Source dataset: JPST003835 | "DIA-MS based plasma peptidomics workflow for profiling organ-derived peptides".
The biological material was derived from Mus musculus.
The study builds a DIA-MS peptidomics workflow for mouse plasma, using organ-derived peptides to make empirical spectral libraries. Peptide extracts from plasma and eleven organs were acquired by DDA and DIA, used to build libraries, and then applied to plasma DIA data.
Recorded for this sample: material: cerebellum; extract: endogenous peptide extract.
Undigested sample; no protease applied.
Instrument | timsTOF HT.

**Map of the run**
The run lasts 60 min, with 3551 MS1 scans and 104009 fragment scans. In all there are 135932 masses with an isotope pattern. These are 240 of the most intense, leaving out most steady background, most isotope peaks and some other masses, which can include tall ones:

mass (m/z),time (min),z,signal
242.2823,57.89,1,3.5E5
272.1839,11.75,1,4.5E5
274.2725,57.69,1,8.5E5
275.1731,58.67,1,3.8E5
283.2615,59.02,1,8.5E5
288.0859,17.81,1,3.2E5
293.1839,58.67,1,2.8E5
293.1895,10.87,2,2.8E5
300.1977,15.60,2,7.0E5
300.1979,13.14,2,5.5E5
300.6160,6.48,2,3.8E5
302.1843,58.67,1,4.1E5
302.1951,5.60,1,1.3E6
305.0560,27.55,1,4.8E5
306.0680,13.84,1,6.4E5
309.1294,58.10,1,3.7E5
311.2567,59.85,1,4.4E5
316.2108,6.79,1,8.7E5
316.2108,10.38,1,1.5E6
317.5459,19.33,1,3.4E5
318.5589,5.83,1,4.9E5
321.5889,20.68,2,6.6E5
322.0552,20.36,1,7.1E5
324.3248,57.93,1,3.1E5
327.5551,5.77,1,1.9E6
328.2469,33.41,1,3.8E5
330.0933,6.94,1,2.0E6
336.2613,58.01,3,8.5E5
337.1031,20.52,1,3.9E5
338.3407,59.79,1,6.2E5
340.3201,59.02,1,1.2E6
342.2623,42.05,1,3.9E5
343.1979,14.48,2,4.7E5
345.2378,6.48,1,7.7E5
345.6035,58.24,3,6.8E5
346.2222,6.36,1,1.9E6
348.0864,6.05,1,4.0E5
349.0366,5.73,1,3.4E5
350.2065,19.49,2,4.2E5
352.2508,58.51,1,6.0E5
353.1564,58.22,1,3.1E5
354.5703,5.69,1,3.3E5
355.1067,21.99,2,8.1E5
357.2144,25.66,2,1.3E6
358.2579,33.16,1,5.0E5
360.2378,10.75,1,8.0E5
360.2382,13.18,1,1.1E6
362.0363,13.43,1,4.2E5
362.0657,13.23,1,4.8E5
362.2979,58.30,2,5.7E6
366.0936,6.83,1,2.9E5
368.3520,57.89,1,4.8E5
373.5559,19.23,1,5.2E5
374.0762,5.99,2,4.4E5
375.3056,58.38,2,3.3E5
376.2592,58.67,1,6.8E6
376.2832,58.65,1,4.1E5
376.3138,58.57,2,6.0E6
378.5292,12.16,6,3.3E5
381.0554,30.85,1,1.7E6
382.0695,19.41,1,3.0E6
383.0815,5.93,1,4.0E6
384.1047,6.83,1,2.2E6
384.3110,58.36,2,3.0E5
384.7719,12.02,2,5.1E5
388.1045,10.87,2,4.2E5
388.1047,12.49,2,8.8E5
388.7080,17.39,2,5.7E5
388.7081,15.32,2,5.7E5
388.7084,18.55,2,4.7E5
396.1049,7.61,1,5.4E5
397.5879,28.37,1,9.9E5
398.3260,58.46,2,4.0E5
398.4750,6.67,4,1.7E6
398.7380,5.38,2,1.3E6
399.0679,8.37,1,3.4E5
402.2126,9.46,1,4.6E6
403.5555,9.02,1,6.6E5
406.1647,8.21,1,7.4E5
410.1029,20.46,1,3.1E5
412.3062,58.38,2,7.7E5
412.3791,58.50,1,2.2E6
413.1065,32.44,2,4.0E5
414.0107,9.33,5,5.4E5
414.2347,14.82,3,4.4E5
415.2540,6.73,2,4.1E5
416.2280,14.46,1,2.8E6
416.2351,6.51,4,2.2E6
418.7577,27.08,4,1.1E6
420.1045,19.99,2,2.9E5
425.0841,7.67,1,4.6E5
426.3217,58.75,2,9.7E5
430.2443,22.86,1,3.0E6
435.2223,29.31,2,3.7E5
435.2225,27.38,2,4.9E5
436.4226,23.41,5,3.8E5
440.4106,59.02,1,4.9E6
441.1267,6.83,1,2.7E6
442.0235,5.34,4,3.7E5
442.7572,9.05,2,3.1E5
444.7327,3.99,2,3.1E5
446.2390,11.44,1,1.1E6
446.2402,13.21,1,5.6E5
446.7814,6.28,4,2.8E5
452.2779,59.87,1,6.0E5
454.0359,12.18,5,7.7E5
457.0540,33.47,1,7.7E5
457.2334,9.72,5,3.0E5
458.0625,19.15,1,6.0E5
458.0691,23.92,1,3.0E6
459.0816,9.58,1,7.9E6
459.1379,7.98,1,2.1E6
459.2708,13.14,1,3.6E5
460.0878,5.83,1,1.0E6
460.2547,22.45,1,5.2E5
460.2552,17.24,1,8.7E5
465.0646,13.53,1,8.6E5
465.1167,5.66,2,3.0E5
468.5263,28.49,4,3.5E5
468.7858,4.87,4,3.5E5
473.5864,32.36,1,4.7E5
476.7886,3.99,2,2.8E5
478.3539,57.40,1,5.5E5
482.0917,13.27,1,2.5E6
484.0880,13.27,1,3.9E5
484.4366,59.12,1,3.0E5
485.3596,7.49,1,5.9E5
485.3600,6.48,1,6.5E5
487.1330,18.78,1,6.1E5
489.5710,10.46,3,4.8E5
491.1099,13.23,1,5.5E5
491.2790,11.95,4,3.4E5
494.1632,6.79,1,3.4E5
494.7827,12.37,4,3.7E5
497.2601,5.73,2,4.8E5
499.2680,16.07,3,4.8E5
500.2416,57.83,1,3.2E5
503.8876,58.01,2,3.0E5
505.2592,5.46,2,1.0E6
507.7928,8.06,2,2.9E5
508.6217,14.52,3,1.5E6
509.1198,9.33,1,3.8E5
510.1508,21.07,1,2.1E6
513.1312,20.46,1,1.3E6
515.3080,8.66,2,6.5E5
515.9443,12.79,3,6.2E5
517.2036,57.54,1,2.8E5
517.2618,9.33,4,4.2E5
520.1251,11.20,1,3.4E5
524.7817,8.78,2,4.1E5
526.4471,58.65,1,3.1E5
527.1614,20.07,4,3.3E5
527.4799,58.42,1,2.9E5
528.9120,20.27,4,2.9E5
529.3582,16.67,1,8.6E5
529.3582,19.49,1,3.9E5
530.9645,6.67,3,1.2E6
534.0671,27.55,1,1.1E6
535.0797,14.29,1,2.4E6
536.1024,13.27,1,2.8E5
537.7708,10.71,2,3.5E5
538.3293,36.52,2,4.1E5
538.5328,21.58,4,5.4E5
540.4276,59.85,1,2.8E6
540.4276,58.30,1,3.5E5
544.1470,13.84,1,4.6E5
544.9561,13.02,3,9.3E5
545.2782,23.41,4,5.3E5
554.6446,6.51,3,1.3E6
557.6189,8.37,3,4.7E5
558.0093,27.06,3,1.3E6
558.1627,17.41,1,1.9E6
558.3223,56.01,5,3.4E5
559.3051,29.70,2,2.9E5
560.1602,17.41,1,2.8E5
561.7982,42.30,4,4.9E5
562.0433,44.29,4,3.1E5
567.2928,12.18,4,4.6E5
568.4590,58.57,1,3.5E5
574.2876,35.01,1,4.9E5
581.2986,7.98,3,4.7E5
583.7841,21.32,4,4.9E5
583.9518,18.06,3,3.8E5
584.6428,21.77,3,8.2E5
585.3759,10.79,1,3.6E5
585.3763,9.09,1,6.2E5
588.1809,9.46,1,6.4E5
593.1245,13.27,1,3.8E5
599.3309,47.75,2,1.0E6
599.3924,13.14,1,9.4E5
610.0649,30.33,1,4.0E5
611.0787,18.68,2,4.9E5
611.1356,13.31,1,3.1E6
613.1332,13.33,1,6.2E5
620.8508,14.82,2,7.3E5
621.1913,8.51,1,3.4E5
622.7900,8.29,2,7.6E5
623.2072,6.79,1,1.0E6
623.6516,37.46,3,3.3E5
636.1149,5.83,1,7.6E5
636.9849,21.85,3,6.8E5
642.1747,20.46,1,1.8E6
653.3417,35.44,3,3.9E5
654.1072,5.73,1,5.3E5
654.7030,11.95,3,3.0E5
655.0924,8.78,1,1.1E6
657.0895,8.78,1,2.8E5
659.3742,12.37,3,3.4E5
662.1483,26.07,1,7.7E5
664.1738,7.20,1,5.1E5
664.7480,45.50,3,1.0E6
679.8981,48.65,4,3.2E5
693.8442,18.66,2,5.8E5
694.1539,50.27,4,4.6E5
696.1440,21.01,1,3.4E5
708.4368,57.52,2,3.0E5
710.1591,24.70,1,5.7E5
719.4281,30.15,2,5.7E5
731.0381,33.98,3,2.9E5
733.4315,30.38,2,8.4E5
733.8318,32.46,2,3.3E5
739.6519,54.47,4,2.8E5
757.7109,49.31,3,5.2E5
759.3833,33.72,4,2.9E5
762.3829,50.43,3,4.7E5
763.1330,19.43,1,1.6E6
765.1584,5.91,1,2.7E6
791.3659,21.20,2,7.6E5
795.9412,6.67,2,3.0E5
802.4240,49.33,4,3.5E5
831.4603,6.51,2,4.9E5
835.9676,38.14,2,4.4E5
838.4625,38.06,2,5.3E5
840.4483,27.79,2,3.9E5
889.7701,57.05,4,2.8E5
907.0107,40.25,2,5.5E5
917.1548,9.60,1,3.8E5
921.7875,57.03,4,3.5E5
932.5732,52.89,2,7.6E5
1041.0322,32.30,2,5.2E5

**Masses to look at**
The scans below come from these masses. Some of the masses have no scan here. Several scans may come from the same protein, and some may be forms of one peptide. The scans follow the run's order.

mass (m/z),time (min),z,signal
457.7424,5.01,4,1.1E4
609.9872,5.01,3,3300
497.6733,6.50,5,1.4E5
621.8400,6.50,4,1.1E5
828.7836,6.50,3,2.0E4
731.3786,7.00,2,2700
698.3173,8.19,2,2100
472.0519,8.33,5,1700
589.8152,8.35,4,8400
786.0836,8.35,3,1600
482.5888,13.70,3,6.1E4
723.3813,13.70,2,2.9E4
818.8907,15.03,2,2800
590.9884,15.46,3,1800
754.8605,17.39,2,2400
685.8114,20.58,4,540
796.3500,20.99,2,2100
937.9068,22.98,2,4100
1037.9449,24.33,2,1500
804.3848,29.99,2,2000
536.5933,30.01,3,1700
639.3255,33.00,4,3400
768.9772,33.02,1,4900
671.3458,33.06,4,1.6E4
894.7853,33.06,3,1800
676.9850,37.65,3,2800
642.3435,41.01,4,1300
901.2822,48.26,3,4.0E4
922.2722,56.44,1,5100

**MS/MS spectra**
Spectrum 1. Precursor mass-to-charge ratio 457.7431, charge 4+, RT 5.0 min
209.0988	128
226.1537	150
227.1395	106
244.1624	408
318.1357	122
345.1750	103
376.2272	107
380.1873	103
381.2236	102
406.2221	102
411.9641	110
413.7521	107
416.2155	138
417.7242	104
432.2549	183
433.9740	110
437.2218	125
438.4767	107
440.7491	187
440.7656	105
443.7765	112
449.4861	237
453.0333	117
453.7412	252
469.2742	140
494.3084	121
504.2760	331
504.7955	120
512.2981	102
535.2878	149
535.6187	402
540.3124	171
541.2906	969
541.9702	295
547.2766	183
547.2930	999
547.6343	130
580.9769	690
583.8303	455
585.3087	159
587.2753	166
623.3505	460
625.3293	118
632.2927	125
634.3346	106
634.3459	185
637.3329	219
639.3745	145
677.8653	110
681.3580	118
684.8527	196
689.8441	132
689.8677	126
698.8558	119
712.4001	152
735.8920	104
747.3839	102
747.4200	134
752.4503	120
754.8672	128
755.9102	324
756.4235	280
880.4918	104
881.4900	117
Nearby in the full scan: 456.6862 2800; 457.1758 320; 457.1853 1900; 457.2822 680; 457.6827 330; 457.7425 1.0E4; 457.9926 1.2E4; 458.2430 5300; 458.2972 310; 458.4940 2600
Interpretation: STESEKSAKEKELHPK
Estimated confidence: 0.99
From: NADH dehydrogenase [ubiquinone] flavoprotein 3, mitochondrial (Ndufv3, Q8BK30)
Annotation:
* 244.1624 = y2
* 381.2236 = y3
* 494.3084 = y4
* 623.3505 = y5
* 376.2272 = y6^2+
* 880.4918 = y7
* 440.7491 = y7^2+
* 504.7955 = y8^2+
* 540.3124 = y9^2+
* 583.8303 = y10^2+
* 432.2549 = y11^3+
* 712.4001 = y12^2+
* 755.9102 = y13^2+
* 504.2760 = y13^3+
* 547.2930 = y14^3+
* 580.9769 = y15^3+
* 226.1537 = y2-H2O
* 227.1395 = y2-NH3
* 345.1750 = SEK internal
* 416.2155 = EKSA internal
* 881.4900 = y7 13C

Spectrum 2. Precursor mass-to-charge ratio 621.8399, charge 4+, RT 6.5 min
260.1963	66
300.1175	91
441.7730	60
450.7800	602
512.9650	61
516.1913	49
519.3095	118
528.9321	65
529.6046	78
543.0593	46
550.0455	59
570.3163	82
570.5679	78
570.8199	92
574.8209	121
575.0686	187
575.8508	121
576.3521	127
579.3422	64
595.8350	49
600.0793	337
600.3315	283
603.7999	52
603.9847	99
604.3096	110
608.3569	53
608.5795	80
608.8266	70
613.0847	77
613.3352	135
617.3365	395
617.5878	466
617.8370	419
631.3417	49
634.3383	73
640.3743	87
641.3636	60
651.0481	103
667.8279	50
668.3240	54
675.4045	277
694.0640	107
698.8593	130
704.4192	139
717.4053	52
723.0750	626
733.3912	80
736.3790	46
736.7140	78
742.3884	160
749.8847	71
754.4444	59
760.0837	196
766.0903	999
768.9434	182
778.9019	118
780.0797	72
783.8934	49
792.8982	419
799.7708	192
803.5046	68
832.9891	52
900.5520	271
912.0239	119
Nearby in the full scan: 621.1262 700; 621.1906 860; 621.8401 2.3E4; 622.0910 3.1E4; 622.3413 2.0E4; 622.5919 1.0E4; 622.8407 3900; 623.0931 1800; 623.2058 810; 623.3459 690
Against scan 1, this peptide measures about 656.39 Da heavier. Shifted by that mass, divided by the ion's charge: scan 1's y2 to 900.5520 (y8 here), y6^2+ to 704.4192 (y12^2+ here), y7^2+ to 768.9434 (y13^2+ here), y8^2+ to 832.9891 (y14^2+ here), y10^2+ to 912.0239 (y16^2+ here).
Interpretation: STESEKSAKEKELHPKTQSVLK
Estimated confidence: 0.99
From: NADH dehydrogenase [ubiquinone] flavoprotein 3, mitochondrial (Ndufv3, Q8BK30)
Annotation:
* 260.1963 = y2
* 675.4045 = y6
* 803.5046 = y7
* 900.5520 = y8
* 450.7800 = y8^2+
* 519.3095 = y9^2+
* 575.8508 = y10^2+
* 640.3743 = y11^2+
* 704.4192 = y12^2+
* 768.9434 = y13^2+
* 512.9650 = y13^3+
* 832.9891 = y14^2+
* 579.3422 = y15^3+
* 912.0239 = y16^2+
* 608.3569 = y16^3+
* 651.0481 = y17^3+
* 694.0640 = y18^3+
* 723.0750 = y19^3+
* 766.0903 = y20^3+
* 574.8209 = y20^4+
* 799.7708 = y21^3+
* 600.0793 = y21^4+
* 667.8279 = b12^2+
* 792.8982 = b14^2+
* 528.9321 = b14^3+
* 603.9847 = b16^3+
* 742.3884 = b20^3+
* 780.0797 = b21^3+
* 441.7730 = y8-H2O^2+
* 300.1175 = b3-H2O
* 516.1913 = b5-H2O
* 783.8934 = b14-H2O^2+
* 617.3365 = parent-H2O^4+
* 617.5878 = parent-NH3^4+
* 641.3636 = PKTQSV internal
* 575.0686 = y20^4+ 13C
* 576.3521 = y10^2+ 13C
* 600.3315 = y21^4+ 13C
* 617.8370 = parent-NH3^4+ 13C
* 668.3240 = b12^2+ 13C

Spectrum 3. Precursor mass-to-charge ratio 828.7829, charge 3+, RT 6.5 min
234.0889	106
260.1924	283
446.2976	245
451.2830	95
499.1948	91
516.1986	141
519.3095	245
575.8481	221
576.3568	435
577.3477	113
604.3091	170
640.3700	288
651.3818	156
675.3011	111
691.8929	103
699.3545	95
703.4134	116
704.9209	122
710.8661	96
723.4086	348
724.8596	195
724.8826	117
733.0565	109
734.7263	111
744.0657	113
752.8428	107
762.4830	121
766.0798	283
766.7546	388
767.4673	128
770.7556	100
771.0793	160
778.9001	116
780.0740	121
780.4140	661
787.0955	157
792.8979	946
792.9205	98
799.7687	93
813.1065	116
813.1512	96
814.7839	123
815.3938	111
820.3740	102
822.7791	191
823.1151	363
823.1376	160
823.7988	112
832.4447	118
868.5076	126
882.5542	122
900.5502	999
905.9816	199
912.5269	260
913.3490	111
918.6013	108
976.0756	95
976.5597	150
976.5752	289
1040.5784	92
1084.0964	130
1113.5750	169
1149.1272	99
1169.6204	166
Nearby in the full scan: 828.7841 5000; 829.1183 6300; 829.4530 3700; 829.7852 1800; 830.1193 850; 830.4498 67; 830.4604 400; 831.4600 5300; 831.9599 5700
The same neutral mass as scan 2, in a different charge state and at about the same time. Recurring here: scan 2's b14^2+, y2, y8, y9^2+, y10^2+, y11^2+ and y21^3+.
Interpretation: STESEKSAKEKELHPKTQSVLK
Estimated confidence: 0.99
From: NADH dehydrogenase [ubiquinone] flavoprotein 3, mitochondrial (Ndufv3, Q8BK30)
Annotation:
* 260.1924 = y2
* 446.2976 = y4
* 900.5502 = y8
* 519.3095 = y9^2+
* 575.8481 = y10^2+
* 640.3700 = y11^2+
* 868.5076 = y15^2+
* 976.0756 = y17^2+
* 1040.5784 = y18^2+
* 1084.0964 = y19^2+
* 799.7687 = y21^3+
* 820.3740 = b8
* 792.8979 = b14^2+
* 1169.6204 = b21^2+
* 882.5542 = y8-H2O
* 516.1986 = b5-H2O
* 822.7791 = parent-H2O^3+
* 823.1151 = parent-NH3^3+

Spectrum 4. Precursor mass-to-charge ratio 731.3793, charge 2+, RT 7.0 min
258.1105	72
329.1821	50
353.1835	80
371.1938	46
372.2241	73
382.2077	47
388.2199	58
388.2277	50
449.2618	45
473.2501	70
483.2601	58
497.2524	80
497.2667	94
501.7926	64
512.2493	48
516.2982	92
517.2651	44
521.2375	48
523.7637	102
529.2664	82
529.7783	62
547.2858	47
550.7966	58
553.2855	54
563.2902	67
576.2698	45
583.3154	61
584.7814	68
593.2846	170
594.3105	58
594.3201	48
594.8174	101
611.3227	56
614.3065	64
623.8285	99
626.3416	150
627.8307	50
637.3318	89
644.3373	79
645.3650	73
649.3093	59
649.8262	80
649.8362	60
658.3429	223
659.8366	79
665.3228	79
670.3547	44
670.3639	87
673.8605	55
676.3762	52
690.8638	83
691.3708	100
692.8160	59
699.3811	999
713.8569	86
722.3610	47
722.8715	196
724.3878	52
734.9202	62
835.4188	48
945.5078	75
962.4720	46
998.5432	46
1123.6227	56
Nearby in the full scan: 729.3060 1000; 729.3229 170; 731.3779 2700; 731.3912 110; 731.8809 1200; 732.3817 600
Interpretation: AGSALNRM[+15.9949]KELQQ
Estimated confidence: 0.99
From: Aconitate hydratase, mitochondrial (Aco2, Q99KI0)
Annotation:
* 388.2199 = y3
* 517.2651 = y4
* 645.3650 = y5
* 623.8285 = y10^2+
* 670.3639 = b7
* 945.5078 = b9
* 473.2501 = b9^2+
* 594.3105 = b11^2+
* 658.3429 = b12^2+
* 258.1105 = y2-NH3
* 371.1938 = y3-NH3
* 998.5432 = y8-CH4SO
* 382.2077 = b5-H2O
* 529.2664 = b10-NH3^2+
* 1123.6227 = b11-CH4SO
* 649.8262 = b12-NH3^2+
* 699.3811 = parent-CH4SO^2+
* 722.3610 = parent-H2O^2+
* 722.8715 = parent-NH3^2+
* 329.1821 = GSAL internal

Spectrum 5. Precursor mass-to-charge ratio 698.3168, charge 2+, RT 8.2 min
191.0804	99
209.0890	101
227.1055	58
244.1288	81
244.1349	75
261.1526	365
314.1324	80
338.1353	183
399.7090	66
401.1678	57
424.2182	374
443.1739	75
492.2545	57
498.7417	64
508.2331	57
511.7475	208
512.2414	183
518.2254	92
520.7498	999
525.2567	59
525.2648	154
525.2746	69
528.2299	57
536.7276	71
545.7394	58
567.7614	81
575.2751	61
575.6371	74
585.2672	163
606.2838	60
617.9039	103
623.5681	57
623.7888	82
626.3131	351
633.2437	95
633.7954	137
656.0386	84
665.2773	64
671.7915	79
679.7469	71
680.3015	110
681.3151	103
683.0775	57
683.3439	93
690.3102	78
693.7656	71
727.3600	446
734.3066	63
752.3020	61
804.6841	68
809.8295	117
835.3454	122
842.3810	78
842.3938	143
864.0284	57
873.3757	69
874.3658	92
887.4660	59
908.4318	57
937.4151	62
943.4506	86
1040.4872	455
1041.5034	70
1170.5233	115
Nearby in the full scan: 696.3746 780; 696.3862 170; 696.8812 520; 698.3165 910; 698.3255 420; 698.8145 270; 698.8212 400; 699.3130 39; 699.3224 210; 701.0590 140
Interpretation: EPEPTDTTTYKN
Estimated confidence: 0.99
From: NADH dehydrogenase [ubiquinone] flavoprotein 3, mitochondrial (Ndufv3, Q8BK30)
Annotation:
* 261.1526 = y2
* 424.2182 = y3
* 525.2648 = y4
* 626.3131 = y5
* 727.3600 = y6
* 842.3938 = y7
* 1040.4872 = y9
* 520.7498 = y9^2+
* 585.2672 = y10^2+
* 633.7954 = y11^2+
* 227.1055 = b2
* 244.1288 = y2-NH3
* 508.2331 = y4-NH3
* 511.7475 = y9-H2O^2+
* 512.2414 = y9-NH3^2+
* 209.0890 = b2-H2O
* 338.1353 = b3-H2O
* 752.3020 = b7-H2O
* 314.1324 = PTD internal
* 443.1739 = EPTD internal

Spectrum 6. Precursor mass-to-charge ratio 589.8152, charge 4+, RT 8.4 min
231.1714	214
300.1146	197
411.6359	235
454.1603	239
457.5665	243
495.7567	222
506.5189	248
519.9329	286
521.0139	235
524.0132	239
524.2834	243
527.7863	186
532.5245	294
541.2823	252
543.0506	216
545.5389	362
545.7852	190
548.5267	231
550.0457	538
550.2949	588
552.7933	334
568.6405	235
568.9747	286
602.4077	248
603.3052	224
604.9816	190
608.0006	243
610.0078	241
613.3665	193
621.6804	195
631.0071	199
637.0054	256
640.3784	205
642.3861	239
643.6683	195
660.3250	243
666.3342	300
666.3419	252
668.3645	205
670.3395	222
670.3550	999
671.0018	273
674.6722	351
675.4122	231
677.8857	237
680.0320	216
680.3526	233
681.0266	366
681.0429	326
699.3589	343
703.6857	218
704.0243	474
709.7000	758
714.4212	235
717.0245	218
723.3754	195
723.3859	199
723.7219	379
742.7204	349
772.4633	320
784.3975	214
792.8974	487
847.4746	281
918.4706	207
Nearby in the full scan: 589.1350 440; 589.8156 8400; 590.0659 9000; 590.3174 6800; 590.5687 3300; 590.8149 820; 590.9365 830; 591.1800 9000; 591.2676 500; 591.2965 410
Against scan 2, this peptide measures about 128.10 Da lighter. Shared peaks include that scan's b14^2+. Moved by the same mass, divided by the ion's charge: that scan's y7 to 675.4122 (y6 here), y8 to 772.4633 (y7 here), y12^2+ to 640.3784 (y11^2+ here), y20^3+ to 723.3859 (y19^3+ here).
Interpretation: STESEKSAKEKELHPKTQSVL
Estimated confidence: 0.90
From: NADH dehydrogenase [ubiquinone] flavoprotein 3, mitochondrial (Ndufv3, Q8BK30)
Annotation:
* 231.1714 = y2
* 675.4122 = y6
* 772.4633 = y7
* 640.3784 = y11^2+
* 723.3859 = y19^3+
* 603.3052 = b11^2+
* 792.8974 = b14^2+
* 680.3526 = b18^3+
* 300.1146 = b3-H2O
* 784.3975 = b14-NH3^2+
* 723.7219 = y19^3+ 13C

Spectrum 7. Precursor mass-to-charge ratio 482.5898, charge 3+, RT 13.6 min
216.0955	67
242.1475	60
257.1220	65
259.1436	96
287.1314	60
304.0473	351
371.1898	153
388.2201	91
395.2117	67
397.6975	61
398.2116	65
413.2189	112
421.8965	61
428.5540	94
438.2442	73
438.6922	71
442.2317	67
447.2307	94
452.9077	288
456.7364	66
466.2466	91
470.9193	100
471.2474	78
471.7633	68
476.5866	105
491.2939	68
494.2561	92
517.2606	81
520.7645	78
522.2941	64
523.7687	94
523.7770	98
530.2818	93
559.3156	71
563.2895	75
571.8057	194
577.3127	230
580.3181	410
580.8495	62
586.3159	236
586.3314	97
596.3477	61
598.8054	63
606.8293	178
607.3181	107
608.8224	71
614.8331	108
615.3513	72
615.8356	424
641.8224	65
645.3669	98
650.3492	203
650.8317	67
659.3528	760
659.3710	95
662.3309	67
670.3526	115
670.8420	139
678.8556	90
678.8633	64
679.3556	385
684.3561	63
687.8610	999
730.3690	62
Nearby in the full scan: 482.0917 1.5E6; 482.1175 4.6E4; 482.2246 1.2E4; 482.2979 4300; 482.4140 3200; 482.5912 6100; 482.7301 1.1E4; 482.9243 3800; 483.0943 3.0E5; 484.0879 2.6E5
Against scan 4, this peptide measures about 16.00 Da lighter. Shared peaks include that scan's b7, y3, y4 and y5. Shifted by that mass, divided by the ion's charge: scan 4's b11^2+ to 586.3159, b12^2+ to 650.3492, y10^2+ to 615.8356.
Interpretation: AGSALNRMKELQQ
Estimated confidence: 0.99
From: Aconitate hydratase, mitochondrial (Aco2, Q99KI0)
Annotation:
* 388.2201 = y3
* 517.2606 = y4
* 645.3669 = y5
* 523.7770 = y8^2+
* 580.3181 = y9^2+
* 615.8356 = y10^2+
* 659.3528 = y11^2+
* 687.8610 = y12^2+
* 216.0955 = b3
* 287.1314 = b4
* 670.3526 = b7
* 586.3159 = b11^2+
* 650.3492 = b12^2+
* 371.1898 = y3-NH3
* 571.8057 = y9-NH3^2+
* 606.8293 = y10-H2O^2+
* 607.3181 = y10-NH3^2+
* 650.8317 = y11-NH3^2+
* 678.8556 = y12-H2O^2+
* 679.3556 = y12-NH3^2+
* 456.7364 = b9-NH3^2+
* 520.7645 = b10-H2O^2+
* 577.3127 = b11-H2O^2+
* 641.8224 = b12-NH3^2+
* 476.5866 = parent-H2O^3+

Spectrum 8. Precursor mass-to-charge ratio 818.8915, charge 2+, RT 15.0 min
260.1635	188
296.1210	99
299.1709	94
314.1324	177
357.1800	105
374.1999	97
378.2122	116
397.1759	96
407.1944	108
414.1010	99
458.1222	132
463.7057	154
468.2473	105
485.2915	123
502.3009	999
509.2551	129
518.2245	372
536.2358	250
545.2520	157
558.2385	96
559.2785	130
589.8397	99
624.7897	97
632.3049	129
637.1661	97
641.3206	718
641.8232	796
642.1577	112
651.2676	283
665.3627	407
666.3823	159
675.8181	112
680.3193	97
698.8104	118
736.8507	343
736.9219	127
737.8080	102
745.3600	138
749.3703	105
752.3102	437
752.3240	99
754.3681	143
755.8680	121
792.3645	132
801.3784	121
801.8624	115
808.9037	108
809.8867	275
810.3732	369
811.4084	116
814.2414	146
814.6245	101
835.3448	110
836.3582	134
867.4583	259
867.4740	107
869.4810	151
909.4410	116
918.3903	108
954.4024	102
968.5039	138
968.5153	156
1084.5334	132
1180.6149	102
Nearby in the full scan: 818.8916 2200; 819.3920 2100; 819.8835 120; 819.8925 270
Relative to scan 5, the neutral mass is about 241.15 Da heavier. Moved by the same mass, divided by the ion's charge: scan 5's y2 to 502.3009 (y4 here), y3 to 665.3627 (y5 here), y5 to 867.4583 (y7 here), y6 to 968.5039 (y8 here), y9^2+ to 641.3206 (y11^2+ here).
Interpretation: EPEPTDTTTYKNLQ
Estimated confidence: 0.99
From: NADH dehydrogenase [ubiquinone] flavoprotein 3, mitochondrial (Ndufv3, Q8BK30)
Annotation:
* 260.1635 = y2
* 374.1999 = y3
* 502.3009 = y4
* 665.3627 = y5
* 867.4583 = y7
* 968.5039 = y8
* 641.3206 = y11^2+
* 754.3681 = y13^2+
* 357.1800 = y3-NH3
* 745.3600 = y13-H2O^2+
* 536.2358 = b5-H2O
* 651.2676 = b6-H2O
* 752.3102 = b7-H2O
* 954.4024 = b9-H2O
* 736.8507 = b13-H2O^2+
* 809.8867 = parent-H2O^2+
* 810.3732 = parent-NH3^2+
* 314.1324 = PTD internal
* 641.8232 = y11^2+ 13C

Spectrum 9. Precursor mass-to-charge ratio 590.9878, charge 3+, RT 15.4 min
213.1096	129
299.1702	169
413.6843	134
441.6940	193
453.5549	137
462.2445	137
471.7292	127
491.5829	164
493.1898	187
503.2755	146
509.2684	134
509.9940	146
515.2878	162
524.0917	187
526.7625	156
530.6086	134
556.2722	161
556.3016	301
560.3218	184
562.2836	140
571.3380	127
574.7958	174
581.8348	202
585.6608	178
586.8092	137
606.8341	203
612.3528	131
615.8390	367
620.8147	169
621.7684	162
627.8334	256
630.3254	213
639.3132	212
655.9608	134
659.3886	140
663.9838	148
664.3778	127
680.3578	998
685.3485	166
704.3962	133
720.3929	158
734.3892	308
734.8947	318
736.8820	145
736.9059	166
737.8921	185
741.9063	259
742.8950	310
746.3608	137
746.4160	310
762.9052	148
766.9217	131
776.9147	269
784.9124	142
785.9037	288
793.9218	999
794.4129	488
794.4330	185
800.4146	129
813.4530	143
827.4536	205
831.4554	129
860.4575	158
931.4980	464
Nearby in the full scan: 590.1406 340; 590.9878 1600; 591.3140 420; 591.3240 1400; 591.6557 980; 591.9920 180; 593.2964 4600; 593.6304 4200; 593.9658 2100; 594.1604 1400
Interpretation: AINIENGKANSVRNAVT
Estimated confidence: 0.99
From: Aconitate hydratase, mitochondrial (Aco2, Q99KI0)
Annotation:
* 560.3218 = y5
* 659.3886 = y6
* 746.4160 = y7
* 860.4575 = y8
* 931.4980 = y9
* 615.8390 = y12^2+
* 680.3578 = y13^2+
* 736.9059 = y14^2+
* 793.9218 = y15^2+
* 299.1702 = b3
* 776.9147 = b15^2+
* 606.8341 = y12-H2O^2+
* 784.9124 = y15-H2O^2+

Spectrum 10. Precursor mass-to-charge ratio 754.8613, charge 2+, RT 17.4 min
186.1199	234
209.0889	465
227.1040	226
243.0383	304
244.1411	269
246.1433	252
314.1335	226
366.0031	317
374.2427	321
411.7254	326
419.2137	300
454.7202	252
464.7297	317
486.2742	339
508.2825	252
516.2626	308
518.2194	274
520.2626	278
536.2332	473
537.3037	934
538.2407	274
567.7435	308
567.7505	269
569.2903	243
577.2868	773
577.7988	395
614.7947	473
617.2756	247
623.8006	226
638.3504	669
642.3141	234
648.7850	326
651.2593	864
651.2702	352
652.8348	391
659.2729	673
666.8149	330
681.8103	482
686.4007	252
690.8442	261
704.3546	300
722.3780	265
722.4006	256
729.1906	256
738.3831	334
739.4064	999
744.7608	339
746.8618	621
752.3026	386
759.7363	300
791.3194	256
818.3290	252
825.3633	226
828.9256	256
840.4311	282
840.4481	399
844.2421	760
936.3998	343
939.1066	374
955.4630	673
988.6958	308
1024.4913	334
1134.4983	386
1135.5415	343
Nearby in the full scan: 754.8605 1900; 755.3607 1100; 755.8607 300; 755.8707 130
Relative to scan 5, this peptide measures about 113.09 Da heavier. Shared peaks include scan 5's b2. Shifted by that mass: that scan's y2 to 374.2427 (y3 here), y3 to 537.3037 (y4 here), y4 to 638.3504 (y5 here), y5 to 739.4064 (y6 here), y6 to 840.4481 (y7 here).
Interpretation: EPEPTDTTTYKNL
Estimated confidence: 0.99
From: NADH dehydrogenase [ubiquinone] flavoprotein 3, mitochondrial (Ndufv3, Q8BK30)
Annotation:
* 246.1433 = y2
* 374.2427 = y3
* 537.3037 = y4
* 638.3504 = y5
* 739.4064 = y6
* 840.4481 = y7
* 955.4630 = y8
* 577.2868 = y10^2+
* 227.1040 = b2
* 722.3780 = y6-NH3
* 411.7254 = y7-H2O^2+
* 1135.5415 = y10-H2O
* 209.0889 = b2-H2O
* 536.2332 = b5-H2O
* 651.2593 = b6-H2O
* 752.3026 = b7-H2O
* 314.1335 = PTD internal
* 617.2756 = PTDTTT internal

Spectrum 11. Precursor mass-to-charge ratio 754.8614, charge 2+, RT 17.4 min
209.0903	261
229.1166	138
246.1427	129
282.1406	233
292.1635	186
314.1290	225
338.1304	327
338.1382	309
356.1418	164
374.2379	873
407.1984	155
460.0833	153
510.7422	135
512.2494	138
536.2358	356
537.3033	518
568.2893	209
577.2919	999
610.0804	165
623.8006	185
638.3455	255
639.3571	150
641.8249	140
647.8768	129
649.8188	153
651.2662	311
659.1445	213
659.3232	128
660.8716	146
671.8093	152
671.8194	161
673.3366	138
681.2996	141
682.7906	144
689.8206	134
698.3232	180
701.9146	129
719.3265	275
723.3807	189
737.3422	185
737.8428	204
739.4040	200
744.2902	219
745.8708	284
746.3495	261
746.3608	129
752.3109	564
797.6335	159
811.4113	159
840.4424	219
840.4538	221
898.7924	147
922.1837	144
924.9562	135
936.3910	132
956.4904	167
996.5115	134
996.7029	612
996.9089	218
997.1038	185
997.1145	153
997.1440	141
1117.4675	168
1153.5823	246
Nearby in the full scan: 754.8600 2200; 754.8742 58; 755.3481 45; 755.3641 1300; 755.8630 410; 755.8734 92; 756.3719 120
Same precursor as scan 10 and at about the same time. Recurring here: that scan's y2, y3, y4, y5, y6, y7 and y10^2+.
Interpretation: EPEPTDTTTYKNL
Estimated confidence: 0.99
From: NADH dehydrogenase [ubiquinone] flavoprotein 3, mitochondrial (Ndufv3, Q8BK30)
Annotation:
* 246.1427 = y2
* 374.2379 = y3
* 537.3033 = y4
* 638.3455 = y5
* 739.4040 = y6
* 840.4424 = y7
* 1153.5823 = y10
* 577.2919 = y10^2+
* 356.1418 = b3
* 229.1166 = y2-NH3
* 568.2893 = y10-H2O^2+
* 209.0903 = b2-H2O
* 338.1382 = b3-H2O
* 536.2358 = b5-H2O
* 651.2662 = b6-H2O
* 752.3109 = b7-H2O
* 1117.4675 = b10-H2O
* 746.3495 = parent-NH3^2+
* 292.1635 = YK internal

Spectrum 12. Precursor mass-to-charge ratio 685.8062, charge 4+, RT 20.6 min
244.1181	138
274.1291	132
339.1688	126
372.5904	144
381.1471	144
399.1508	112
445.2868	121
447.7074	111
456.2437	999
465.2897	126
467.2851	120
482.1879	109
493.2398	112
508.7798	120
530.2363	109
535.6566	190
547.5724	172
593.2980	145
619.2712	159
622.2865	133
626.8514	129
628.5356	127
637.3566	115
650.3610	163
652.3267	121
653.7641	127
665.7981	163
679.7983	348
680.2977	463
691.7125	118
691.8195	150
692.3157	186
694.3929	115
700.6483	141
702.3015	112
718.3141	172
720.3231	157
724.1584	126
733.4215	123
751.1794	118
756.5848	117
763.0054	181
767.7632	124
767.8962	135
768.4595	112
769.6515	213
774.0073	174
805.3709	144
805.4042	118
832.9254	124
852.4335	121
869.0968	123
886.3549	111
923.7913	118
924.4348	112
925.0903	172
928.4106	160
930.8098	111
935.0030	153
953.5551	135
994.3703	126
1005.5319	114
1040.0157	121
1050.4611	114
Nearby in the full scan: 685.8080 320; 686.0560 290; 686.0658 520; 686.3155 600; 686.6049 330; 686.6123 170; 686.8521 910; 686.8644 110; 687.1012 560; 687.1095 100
Interpretation: PDADELPRSDFDPGQDTYQHPPKD
Estimated confidence: 0.90
From: Aconitate hydratase, mitochondrial (Aco2, Q99KI0)
Annotation:
* 456.2437 = y4
* 593.2980 = y5
* 493.2398 = y8^2+
* 691.8195 = y12^2+
* 1050.4611 = y18^2+
* 700.6483 = y18^3+
* 399.1508 = b4
* 622.2865 = b11^2+
* 679.7983 = b12^2+
* 381.1471 = b4-H2O
* 720.3231 = b7-H2O
* 530.2363 = TYQH internal
* 718.3141 = PRSDFD internal
* 680.2977 = b12^2+ 13C
* 692.3157 = y12^2+ 13C

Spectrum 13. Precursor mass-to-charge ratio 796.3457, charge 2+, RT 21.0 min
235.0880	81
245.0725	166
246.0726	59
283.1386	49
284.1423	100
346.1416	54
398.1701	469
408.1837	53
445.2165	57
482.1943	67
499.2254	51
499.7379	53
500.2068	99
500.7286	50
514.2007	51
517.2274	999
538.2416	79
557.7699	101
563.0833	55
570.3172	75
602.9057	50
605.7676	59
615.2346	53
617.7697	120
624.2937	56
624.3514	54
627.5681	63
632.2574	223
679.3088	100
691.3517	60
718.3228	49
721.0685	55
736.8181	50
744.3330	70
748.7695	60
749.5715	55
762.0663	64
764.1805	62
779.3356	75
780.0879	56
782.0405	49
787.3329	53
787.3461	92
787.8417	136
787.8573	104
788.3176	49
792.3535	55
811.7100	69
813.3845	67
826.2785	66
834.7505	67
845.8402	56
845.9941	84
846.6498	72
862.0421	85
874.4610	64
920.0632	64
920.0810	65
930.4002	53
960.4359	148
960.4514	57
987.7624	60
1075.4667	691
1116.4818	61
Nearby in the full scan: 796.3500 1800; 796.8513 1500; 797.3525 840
Interpretation: DELPRSDFDPGQDT
Estimated confidence: 0.99
From: Aconitate hydratase, mitochondrial (Aco2, Q99KI0)
Annotation:
* 235.0880 = y2
* 517.2274 = y5
* 632.2574 = y6
* 779.3356 = y7
* 617.7697 = y11^2+
* 245.0725 = b2
* 813.3845 = b7
* 960.4359 = b8
* 1075.4667 = b9
* 538.2416 = b9^2+
* 679.3088 = b12^2+
* 736.8181 = b13^2+
* 500.2068 = y5-NH3
* 615.2346 = y6-NH3
* 787.3461 = parent-H2O^2+
* 787.8417 = parent-NH3^2+
* 283.1386 = PGQ internal
* 398.1701 = DPGQ internal

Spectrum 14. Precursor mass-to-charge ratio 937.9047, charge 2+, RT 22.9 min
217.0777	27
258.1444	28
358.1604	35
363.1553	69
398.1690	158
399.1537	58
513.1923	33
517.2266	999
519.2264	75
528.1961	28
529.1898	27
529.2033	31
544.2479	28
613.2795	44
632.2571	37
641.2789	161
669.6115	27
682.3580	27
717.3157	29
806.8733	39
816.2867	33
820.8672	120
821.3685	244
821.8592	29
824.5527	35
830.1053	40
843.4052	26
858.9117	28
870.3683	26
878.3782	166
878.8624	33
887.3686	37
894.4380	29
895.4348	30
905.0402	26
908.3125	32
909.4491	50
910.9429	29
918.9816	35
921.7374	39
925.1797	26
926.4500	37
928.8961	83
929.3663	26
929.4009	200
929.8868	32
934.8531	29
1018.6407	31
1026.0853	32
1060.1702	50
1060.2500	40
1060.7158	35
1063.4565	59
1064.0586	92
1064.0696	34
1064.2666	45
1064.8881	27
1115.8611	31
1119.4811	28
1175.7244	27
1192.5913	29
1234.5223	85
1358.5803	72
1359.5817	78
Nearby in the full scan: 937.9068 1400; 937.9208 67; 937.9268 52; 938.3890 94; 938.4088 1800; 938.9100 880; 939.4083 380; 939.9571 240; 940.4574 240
Against scan 13, the neutral mass is about 283.12 Da heavier. Recurring here: that scan's y5 and y6. Moved by the same mass, divided by the ion's charge: scan 13's b2 to 528.1961 (b5 here), b9 to 1358.5803 (b12 here), b12^2+ to 820.8672 (b15^2+ here), b13^2+ to 878.3782 (b16^2+ here).
Interpretation: PDADELPRSDFDPGQDT
Estimated confidence: 0.99
From: Aconitate hydratase, mitochondrial (Aco2, Q99KI0)
Annotation:
* 363.1553 = y3
* 517.2266 = y5
* 632.2571 = y6
* 1234.5223 = y11
* 399.1537 = b4
* 528.1961 = b5
* 641.2789 = b6
* 894.4380 = b8
* 1358.5803 = b12
* 820.8672 = b15^2+
* 878.3782 = b16^2+
* 1119.4811 = y10-H2O
* 613.2795 = b11-H2O^2+
* 928.8961 = parent-H2O^2+
* 929.4009 = parent-NH3^2+
* 358.1604 = DEL internal
* 398.1690 = DPGQ internal
* 895.4348 = b8 13C
* 1359.5817 = b12 13C

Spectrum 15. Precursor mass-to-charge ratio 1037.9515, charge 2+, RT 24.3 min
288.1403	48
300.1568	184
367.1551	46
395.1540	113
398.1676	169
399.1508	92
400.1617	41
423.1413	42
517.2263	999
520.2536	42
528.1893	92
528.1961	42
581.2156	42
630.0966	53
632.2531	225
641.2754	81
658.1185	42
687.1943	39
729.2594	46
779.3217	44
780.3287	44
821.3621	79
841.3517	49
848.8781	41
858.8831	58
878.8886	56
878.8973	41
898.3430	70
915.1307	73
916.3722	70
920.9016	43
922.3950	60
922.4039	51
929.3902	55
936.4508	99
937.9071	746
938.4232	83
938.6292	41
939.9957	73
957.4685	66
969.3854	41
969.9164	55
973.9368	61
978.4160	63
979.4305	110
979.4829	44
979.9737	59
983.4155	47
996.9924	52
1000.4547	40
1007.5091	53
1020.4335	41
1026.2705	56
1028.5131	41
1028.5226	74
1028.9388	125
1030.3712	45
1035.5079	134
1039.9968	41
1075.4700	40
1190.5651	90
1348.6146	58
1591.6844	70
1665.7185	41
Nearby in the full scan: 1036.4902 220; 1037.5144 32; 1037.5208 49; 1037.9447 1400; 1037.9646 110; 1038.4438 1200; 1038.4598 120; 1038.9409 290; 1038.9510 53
Relative to scan 14, the neutral mass is about 200.09 Da heavier. Recurring here: that scan's y5 and y6. Shifted by that mass, divided by the ion's charge: scan 14's b15^2+ to 920.9016 (b17^2+ here), b16^2+ to 978.4160 (b18^2+ here).
Interpretation: EAPDADELPRSDFDPGQDT
Estimated confidence: 0.99
From: Aconitate hydratase, mitochondrial (Aco2, Q99KI0)
Annotation:
* 517.2263 = y5
* 632.2531 = y6
* 779.3217 = y7
* 1591.6844 = y14
* 937.9071 = y17^2+
* 841.3517 = b8
* 920.9016 = b17^2+
* 978.4160 = b18^2+
* 929.3902 = y17-NH3^2+
* 395.1540 = b4-H2O
* 581.2156 = b6-H2O
* 1028.9388 = parent-H2O^2+
* 398.1676 = DPGQ internal
* 399.1508 = PDAD internal
* 528.1961 = PDADE internal
* 641.2754 = PDADEL internal
* 780.3287 = y7 13C

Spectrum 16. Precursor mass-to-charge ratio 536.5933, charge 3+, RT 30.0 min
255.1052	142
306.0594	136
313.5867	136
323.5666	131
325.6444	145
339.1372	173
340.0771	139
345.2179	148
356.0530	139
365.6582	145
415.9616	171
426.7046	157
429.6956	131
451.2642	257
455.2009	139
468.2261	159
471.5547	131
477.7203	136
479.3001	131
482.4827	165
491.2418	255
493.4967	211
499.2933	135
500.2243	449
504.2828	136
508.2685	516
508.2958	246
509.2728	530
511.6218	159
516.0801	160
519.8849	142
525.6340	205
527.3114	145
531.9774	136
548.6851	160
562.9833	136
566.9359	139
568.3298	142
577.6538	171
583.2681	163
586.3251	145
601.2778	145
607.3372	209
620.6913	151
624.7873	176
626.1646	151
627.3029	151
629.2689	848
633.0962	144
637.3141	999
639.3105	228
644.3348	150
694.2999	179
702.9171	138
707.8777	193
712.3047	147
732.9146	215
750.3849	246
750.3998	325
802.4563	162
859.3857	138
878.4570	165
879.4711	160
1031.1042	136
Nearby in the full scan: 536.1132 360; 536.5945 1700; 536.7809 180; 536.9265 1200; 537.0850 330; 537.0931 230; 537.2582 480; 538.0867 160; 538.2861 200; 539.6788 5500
Interpretation: HTFNETQIEWFR
Estimated confidence: 0.99
From: Aconitate hydratase, mitochondrial (Aco2, Q99KI0)
Annotation:
* 508.2685 = y3
* 637.3141 = y4
* 750.3998 = y5
* 878.4570 = y6
* 500.2243 = b4
* 629.2689 = b5
* 365.6582 = b6^2+
* 429.6956 = b7^2+
* 491.2418 = y3-NH3
* 712.3047 = b6-H2O
* 477.7203 = b8-NH3^2+
* 601.2778 = a5

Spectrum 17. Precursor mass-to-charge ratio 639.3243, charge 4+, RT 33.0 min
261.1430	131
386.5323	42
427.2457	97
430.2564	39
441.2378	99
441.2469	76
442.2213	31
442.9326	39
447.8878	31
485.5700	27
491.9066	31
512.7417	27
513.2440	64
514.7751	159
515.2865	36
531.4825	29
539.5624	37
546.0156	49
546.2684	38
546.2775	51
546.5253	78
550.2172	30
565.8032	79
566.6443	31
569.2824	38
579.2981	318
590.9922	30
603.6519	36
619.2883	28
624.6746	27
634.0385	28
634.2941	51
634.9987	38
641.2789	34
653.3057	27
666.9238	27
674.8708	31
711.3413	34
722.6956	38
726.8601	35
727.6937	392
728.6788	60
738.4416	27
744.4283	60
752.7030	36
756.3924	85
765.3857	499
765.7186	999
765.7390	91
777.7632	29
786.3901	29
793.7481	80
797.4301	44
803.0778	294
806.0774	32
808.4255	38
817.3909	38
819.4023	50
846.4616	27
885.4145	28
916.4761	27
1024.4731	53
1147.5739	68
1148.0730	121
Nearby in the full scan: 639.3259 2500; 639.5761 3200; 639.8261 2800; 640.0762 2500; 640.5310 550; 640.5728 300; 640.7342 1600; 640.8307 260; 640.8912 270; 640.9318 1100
Interpretation: RAKVAMSHFEPSEYIRYDLLE
Estimated confidence: 0.99
From: Aconitate hydratase, mitochondrial (Aco2, Q99KI0)
Annotation:
* 261.1430 = y2
* 808.4255 = y6
* 744.4283 = b7
* 441.2378 = b8^2+
* 514.7751 = b9^2+
* 579.2981 = b10^2+
* 386.5323 = b10^3+
* 447.8878 = b12^3+
* 817.3909 = b14^2+
* 634.9987 = b16^3+
* 727.6937 = b18^3+
* 1147.5739 = b19^2+
* 765.3857 = b19^3+
* 803.0778 = b20^3+
* 726.8601 = b13-H2O^2+
* 765.7186 = b19^3+ 13C
* 1148.0730 = b19^2+ 13C

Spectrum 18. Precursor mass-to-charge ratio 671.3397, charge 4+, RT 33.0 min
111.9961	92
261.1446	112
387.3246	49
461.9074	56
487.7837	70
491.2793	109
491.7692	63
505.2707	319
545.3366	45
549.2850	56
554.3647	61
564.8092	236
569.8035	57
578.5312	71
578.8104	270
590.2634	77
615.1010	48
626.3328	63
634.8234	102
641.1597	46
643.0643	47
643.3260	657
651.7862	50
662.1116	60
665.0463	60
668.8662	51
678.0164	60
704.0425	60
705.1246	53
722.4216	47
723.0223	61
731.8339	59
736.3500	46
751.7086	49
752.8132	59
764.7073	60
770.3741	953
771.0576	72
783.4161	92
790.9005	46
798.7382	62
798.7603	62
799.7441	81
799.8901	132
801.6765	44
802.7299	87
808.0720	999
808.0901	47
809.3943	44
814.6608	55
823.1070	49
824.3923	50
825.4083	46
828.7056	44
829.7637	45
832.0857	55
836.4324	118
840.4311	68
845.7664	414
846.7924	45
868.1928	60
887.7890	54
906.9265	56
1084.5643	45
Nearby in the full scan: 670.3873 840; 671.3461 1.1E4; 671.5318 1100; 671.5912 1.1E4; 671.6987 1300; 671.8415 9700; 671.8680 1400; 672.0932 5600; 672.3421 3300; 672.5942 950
Relative to scan 17, the neutral mass is about 128.06 Da heavier. Recurring here: that scan's y2. Shifted by that mass, divided by the ion's charge: that scan's b8^2+ to 505.2707 (b9^2+ here), b9^2+ to 578.8104 (b10^2+ here), b10^2+ to 643.3260 (b11^2+ here), b18^3+ to 770.3741 (b19^3+ here), b19^3+ to 808.0720 (b20^3+ here).
Interpretation: QRAKVAMSHFEPSEYIRYDLLE
Estimated confidence: 0.90
From: Aconitate hydratase, mitochondrial (Aco2, Q99KI0)
Annotation:
* 261.1446 = y2
* 1084.5643 = y8
* 505.2707 = b9^2+
* 578.8104 = b10^2+
* 643.3260 = b11^2+
* 799.8901 = b14^2+
* 770.3741 = b19^3+
* 808.0720 = b20^3+
* 845.7664 = b21^3+
* 569.8035 = b10-H2O^2+

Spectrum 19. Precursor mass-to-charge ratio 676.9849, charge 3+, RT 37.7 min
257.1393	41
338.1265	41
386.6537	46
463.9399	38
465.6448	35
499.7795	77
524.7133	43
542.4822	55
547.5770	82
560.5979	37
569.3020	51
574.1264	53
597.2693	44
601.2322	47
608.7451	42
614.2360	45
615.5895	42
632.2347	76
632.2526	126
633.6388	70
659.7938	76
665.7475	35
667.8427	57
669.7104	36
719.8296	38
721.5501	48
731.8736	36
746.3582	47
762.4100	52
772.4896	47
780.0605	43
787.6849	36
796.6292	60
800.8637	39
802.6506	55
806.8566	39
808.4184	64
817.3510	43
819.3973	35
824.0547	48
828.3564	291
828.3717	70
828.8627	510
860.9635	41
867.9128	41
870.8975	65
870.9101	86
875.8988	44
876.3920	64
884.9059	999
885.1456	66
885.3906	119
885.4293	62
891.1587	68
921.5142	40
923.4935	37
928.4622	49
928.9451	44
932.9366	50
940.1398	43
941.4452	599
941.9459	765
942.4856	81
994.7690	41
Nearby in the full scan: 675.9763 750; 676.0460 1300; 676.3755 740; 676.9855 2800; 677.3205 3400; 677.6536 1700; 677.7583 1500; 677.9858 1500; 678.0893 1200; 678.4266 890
Interpretation: MSHFEPSEYIRYDLLE
Estimated confidence: 0.90
From: Aconitate hydratase, mitochondrial (Aco2, Q99KI0)
Annotation:
* 808.4184 = y6
* 921.5142 = y7
* 632.2526 = b5
* 828.3564 = b13^2+
* 884.9059 = b14^2+
* 941.4452 = b15^2+
* 338.1265 = b3-H2O
* 614.2360 = b5-H2O
* 875.8988 = b14-H2O^2+
* 876.3920 = b14-NH3^2+
* 932.9366 = b15-NH3^2+
* 828.8627 = b13^2+ 13C
* 941.9459 = b15^2+ 13C

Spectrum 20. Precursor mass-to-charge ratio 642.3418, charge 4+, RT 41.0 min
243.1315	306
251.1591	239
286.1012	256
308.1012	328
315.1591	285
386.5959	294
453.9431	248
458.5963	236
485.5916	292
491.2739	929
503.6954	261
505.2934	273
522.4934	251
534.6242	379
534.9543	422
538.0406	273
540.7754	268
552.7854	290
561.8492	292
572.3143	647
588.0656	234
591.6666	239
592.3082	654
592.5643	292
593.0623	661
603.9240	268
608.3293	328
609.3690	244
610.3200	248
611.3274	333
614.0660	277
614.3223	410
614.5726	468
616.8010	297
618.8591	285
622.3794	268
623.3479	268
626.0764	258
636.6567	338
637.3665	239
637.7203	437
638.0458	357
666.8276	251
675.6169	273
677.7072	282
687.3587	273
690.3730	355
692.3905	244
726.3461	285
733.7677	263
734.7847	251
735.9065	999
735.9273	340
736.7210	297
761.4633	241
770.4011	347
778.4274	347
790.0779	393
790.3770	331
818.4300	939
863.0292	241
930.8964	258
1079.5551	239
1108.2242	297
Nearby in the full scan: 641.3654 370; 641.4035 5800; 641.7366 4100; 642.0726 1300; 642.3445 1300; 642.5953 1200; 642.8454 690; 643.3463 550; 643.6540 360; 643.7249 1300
Interpretation: no confident match

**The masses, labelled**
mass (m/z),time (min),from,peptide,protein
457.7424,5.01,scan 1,STESEKSAKEKELHPK,Ndufv3
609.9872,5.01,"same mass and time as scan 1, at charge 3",STESEKSAKEKELHPK,Ndufv3
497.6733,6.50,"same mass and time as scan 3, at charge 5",STESEKSAKEKELHPKTQSVLK,Ndufv3
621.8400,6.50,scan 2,STESEKSAKEKELHPKTQSVLK,Ndufv3
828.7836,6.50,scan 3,STESEKSAKEKELHPKTQSVLK,Ndufv3
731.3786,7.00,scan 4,AGSALNRM[+15.9949]KELQQ,Aco2
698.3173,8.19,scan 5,EPEPTDTTTYKN,Ndufv3
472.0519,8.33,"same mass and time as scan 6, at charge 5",STESEKSAKEKELHPKTQSVL,Ndufv3
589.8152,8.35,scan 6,STESEKSAKEKELHPKTQSVL,Ndufv3
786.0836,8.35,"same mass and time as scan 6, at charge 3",STESEKSAKEKELHPKTQSVL,Ndufv3
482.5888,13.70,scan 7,AGSALNRMKELQQ,Aco2
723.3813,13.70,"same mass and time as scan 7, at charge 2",AGSALNRMKELQQ,Aco2
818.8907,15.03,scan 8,EPEPTDTTTYKNLQ,Ndufv3
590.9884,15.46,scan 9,AINIENGKANSVRNAVT,Aco2
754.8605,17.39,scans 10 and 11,EPEPTDTTTYKNL,Ndufv3
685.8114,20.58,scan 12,PDADELPRSDFDPGQDTYQHPPKD,Aco2
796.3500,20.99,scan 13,DELPRSDFDPGQDT,Aco2
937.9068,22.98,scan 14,PDADELPRSDFDPGQDT,Aco2
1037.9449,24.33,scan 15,EAPDADELPRSDFDPGQDT,Aco2
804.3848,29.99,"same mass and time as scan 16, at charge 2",HTFNETQIEWFR,Aco2
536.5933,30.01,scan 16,HTFNETQIEWFR,Aco2
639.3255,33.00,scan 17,RAKVAMSHFEPSEYIRYDLLE,Aco2
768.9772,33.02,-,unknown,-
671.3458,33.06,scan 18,QRAKVAMSHFEPSEYIRYDLLE,Aco2
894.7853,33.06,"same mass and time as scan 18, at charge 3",QRAKVAMSHFEPSEYIRYDLLE,Aco2
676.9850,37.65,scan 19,MSHFEPSEYIRYDLLE,Aco2
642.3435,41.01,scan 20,unknown,-
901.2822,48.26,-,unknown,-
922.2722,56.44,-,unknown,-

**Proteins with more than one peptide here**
- Scans 1, 2, 3, 5, 6, 8, 10 and 11: 6 peptides of NADH dehydrogenase [ubiquinone] flavoprotein 3, mitochondrial (Ndufv3, Q8BK30). These scans cover residues 36-71 of its 104 residues.
- Scans 4, 7, 9, 12, 13, 14, 15, 16, 17, 18 and 19: 10 peptides of Aconitate hydratase, mitochondrial (Aco2, Q99KI0). These scans cover residues 28-49, 525-550, 621-637 and 756-780 of its 780 residues.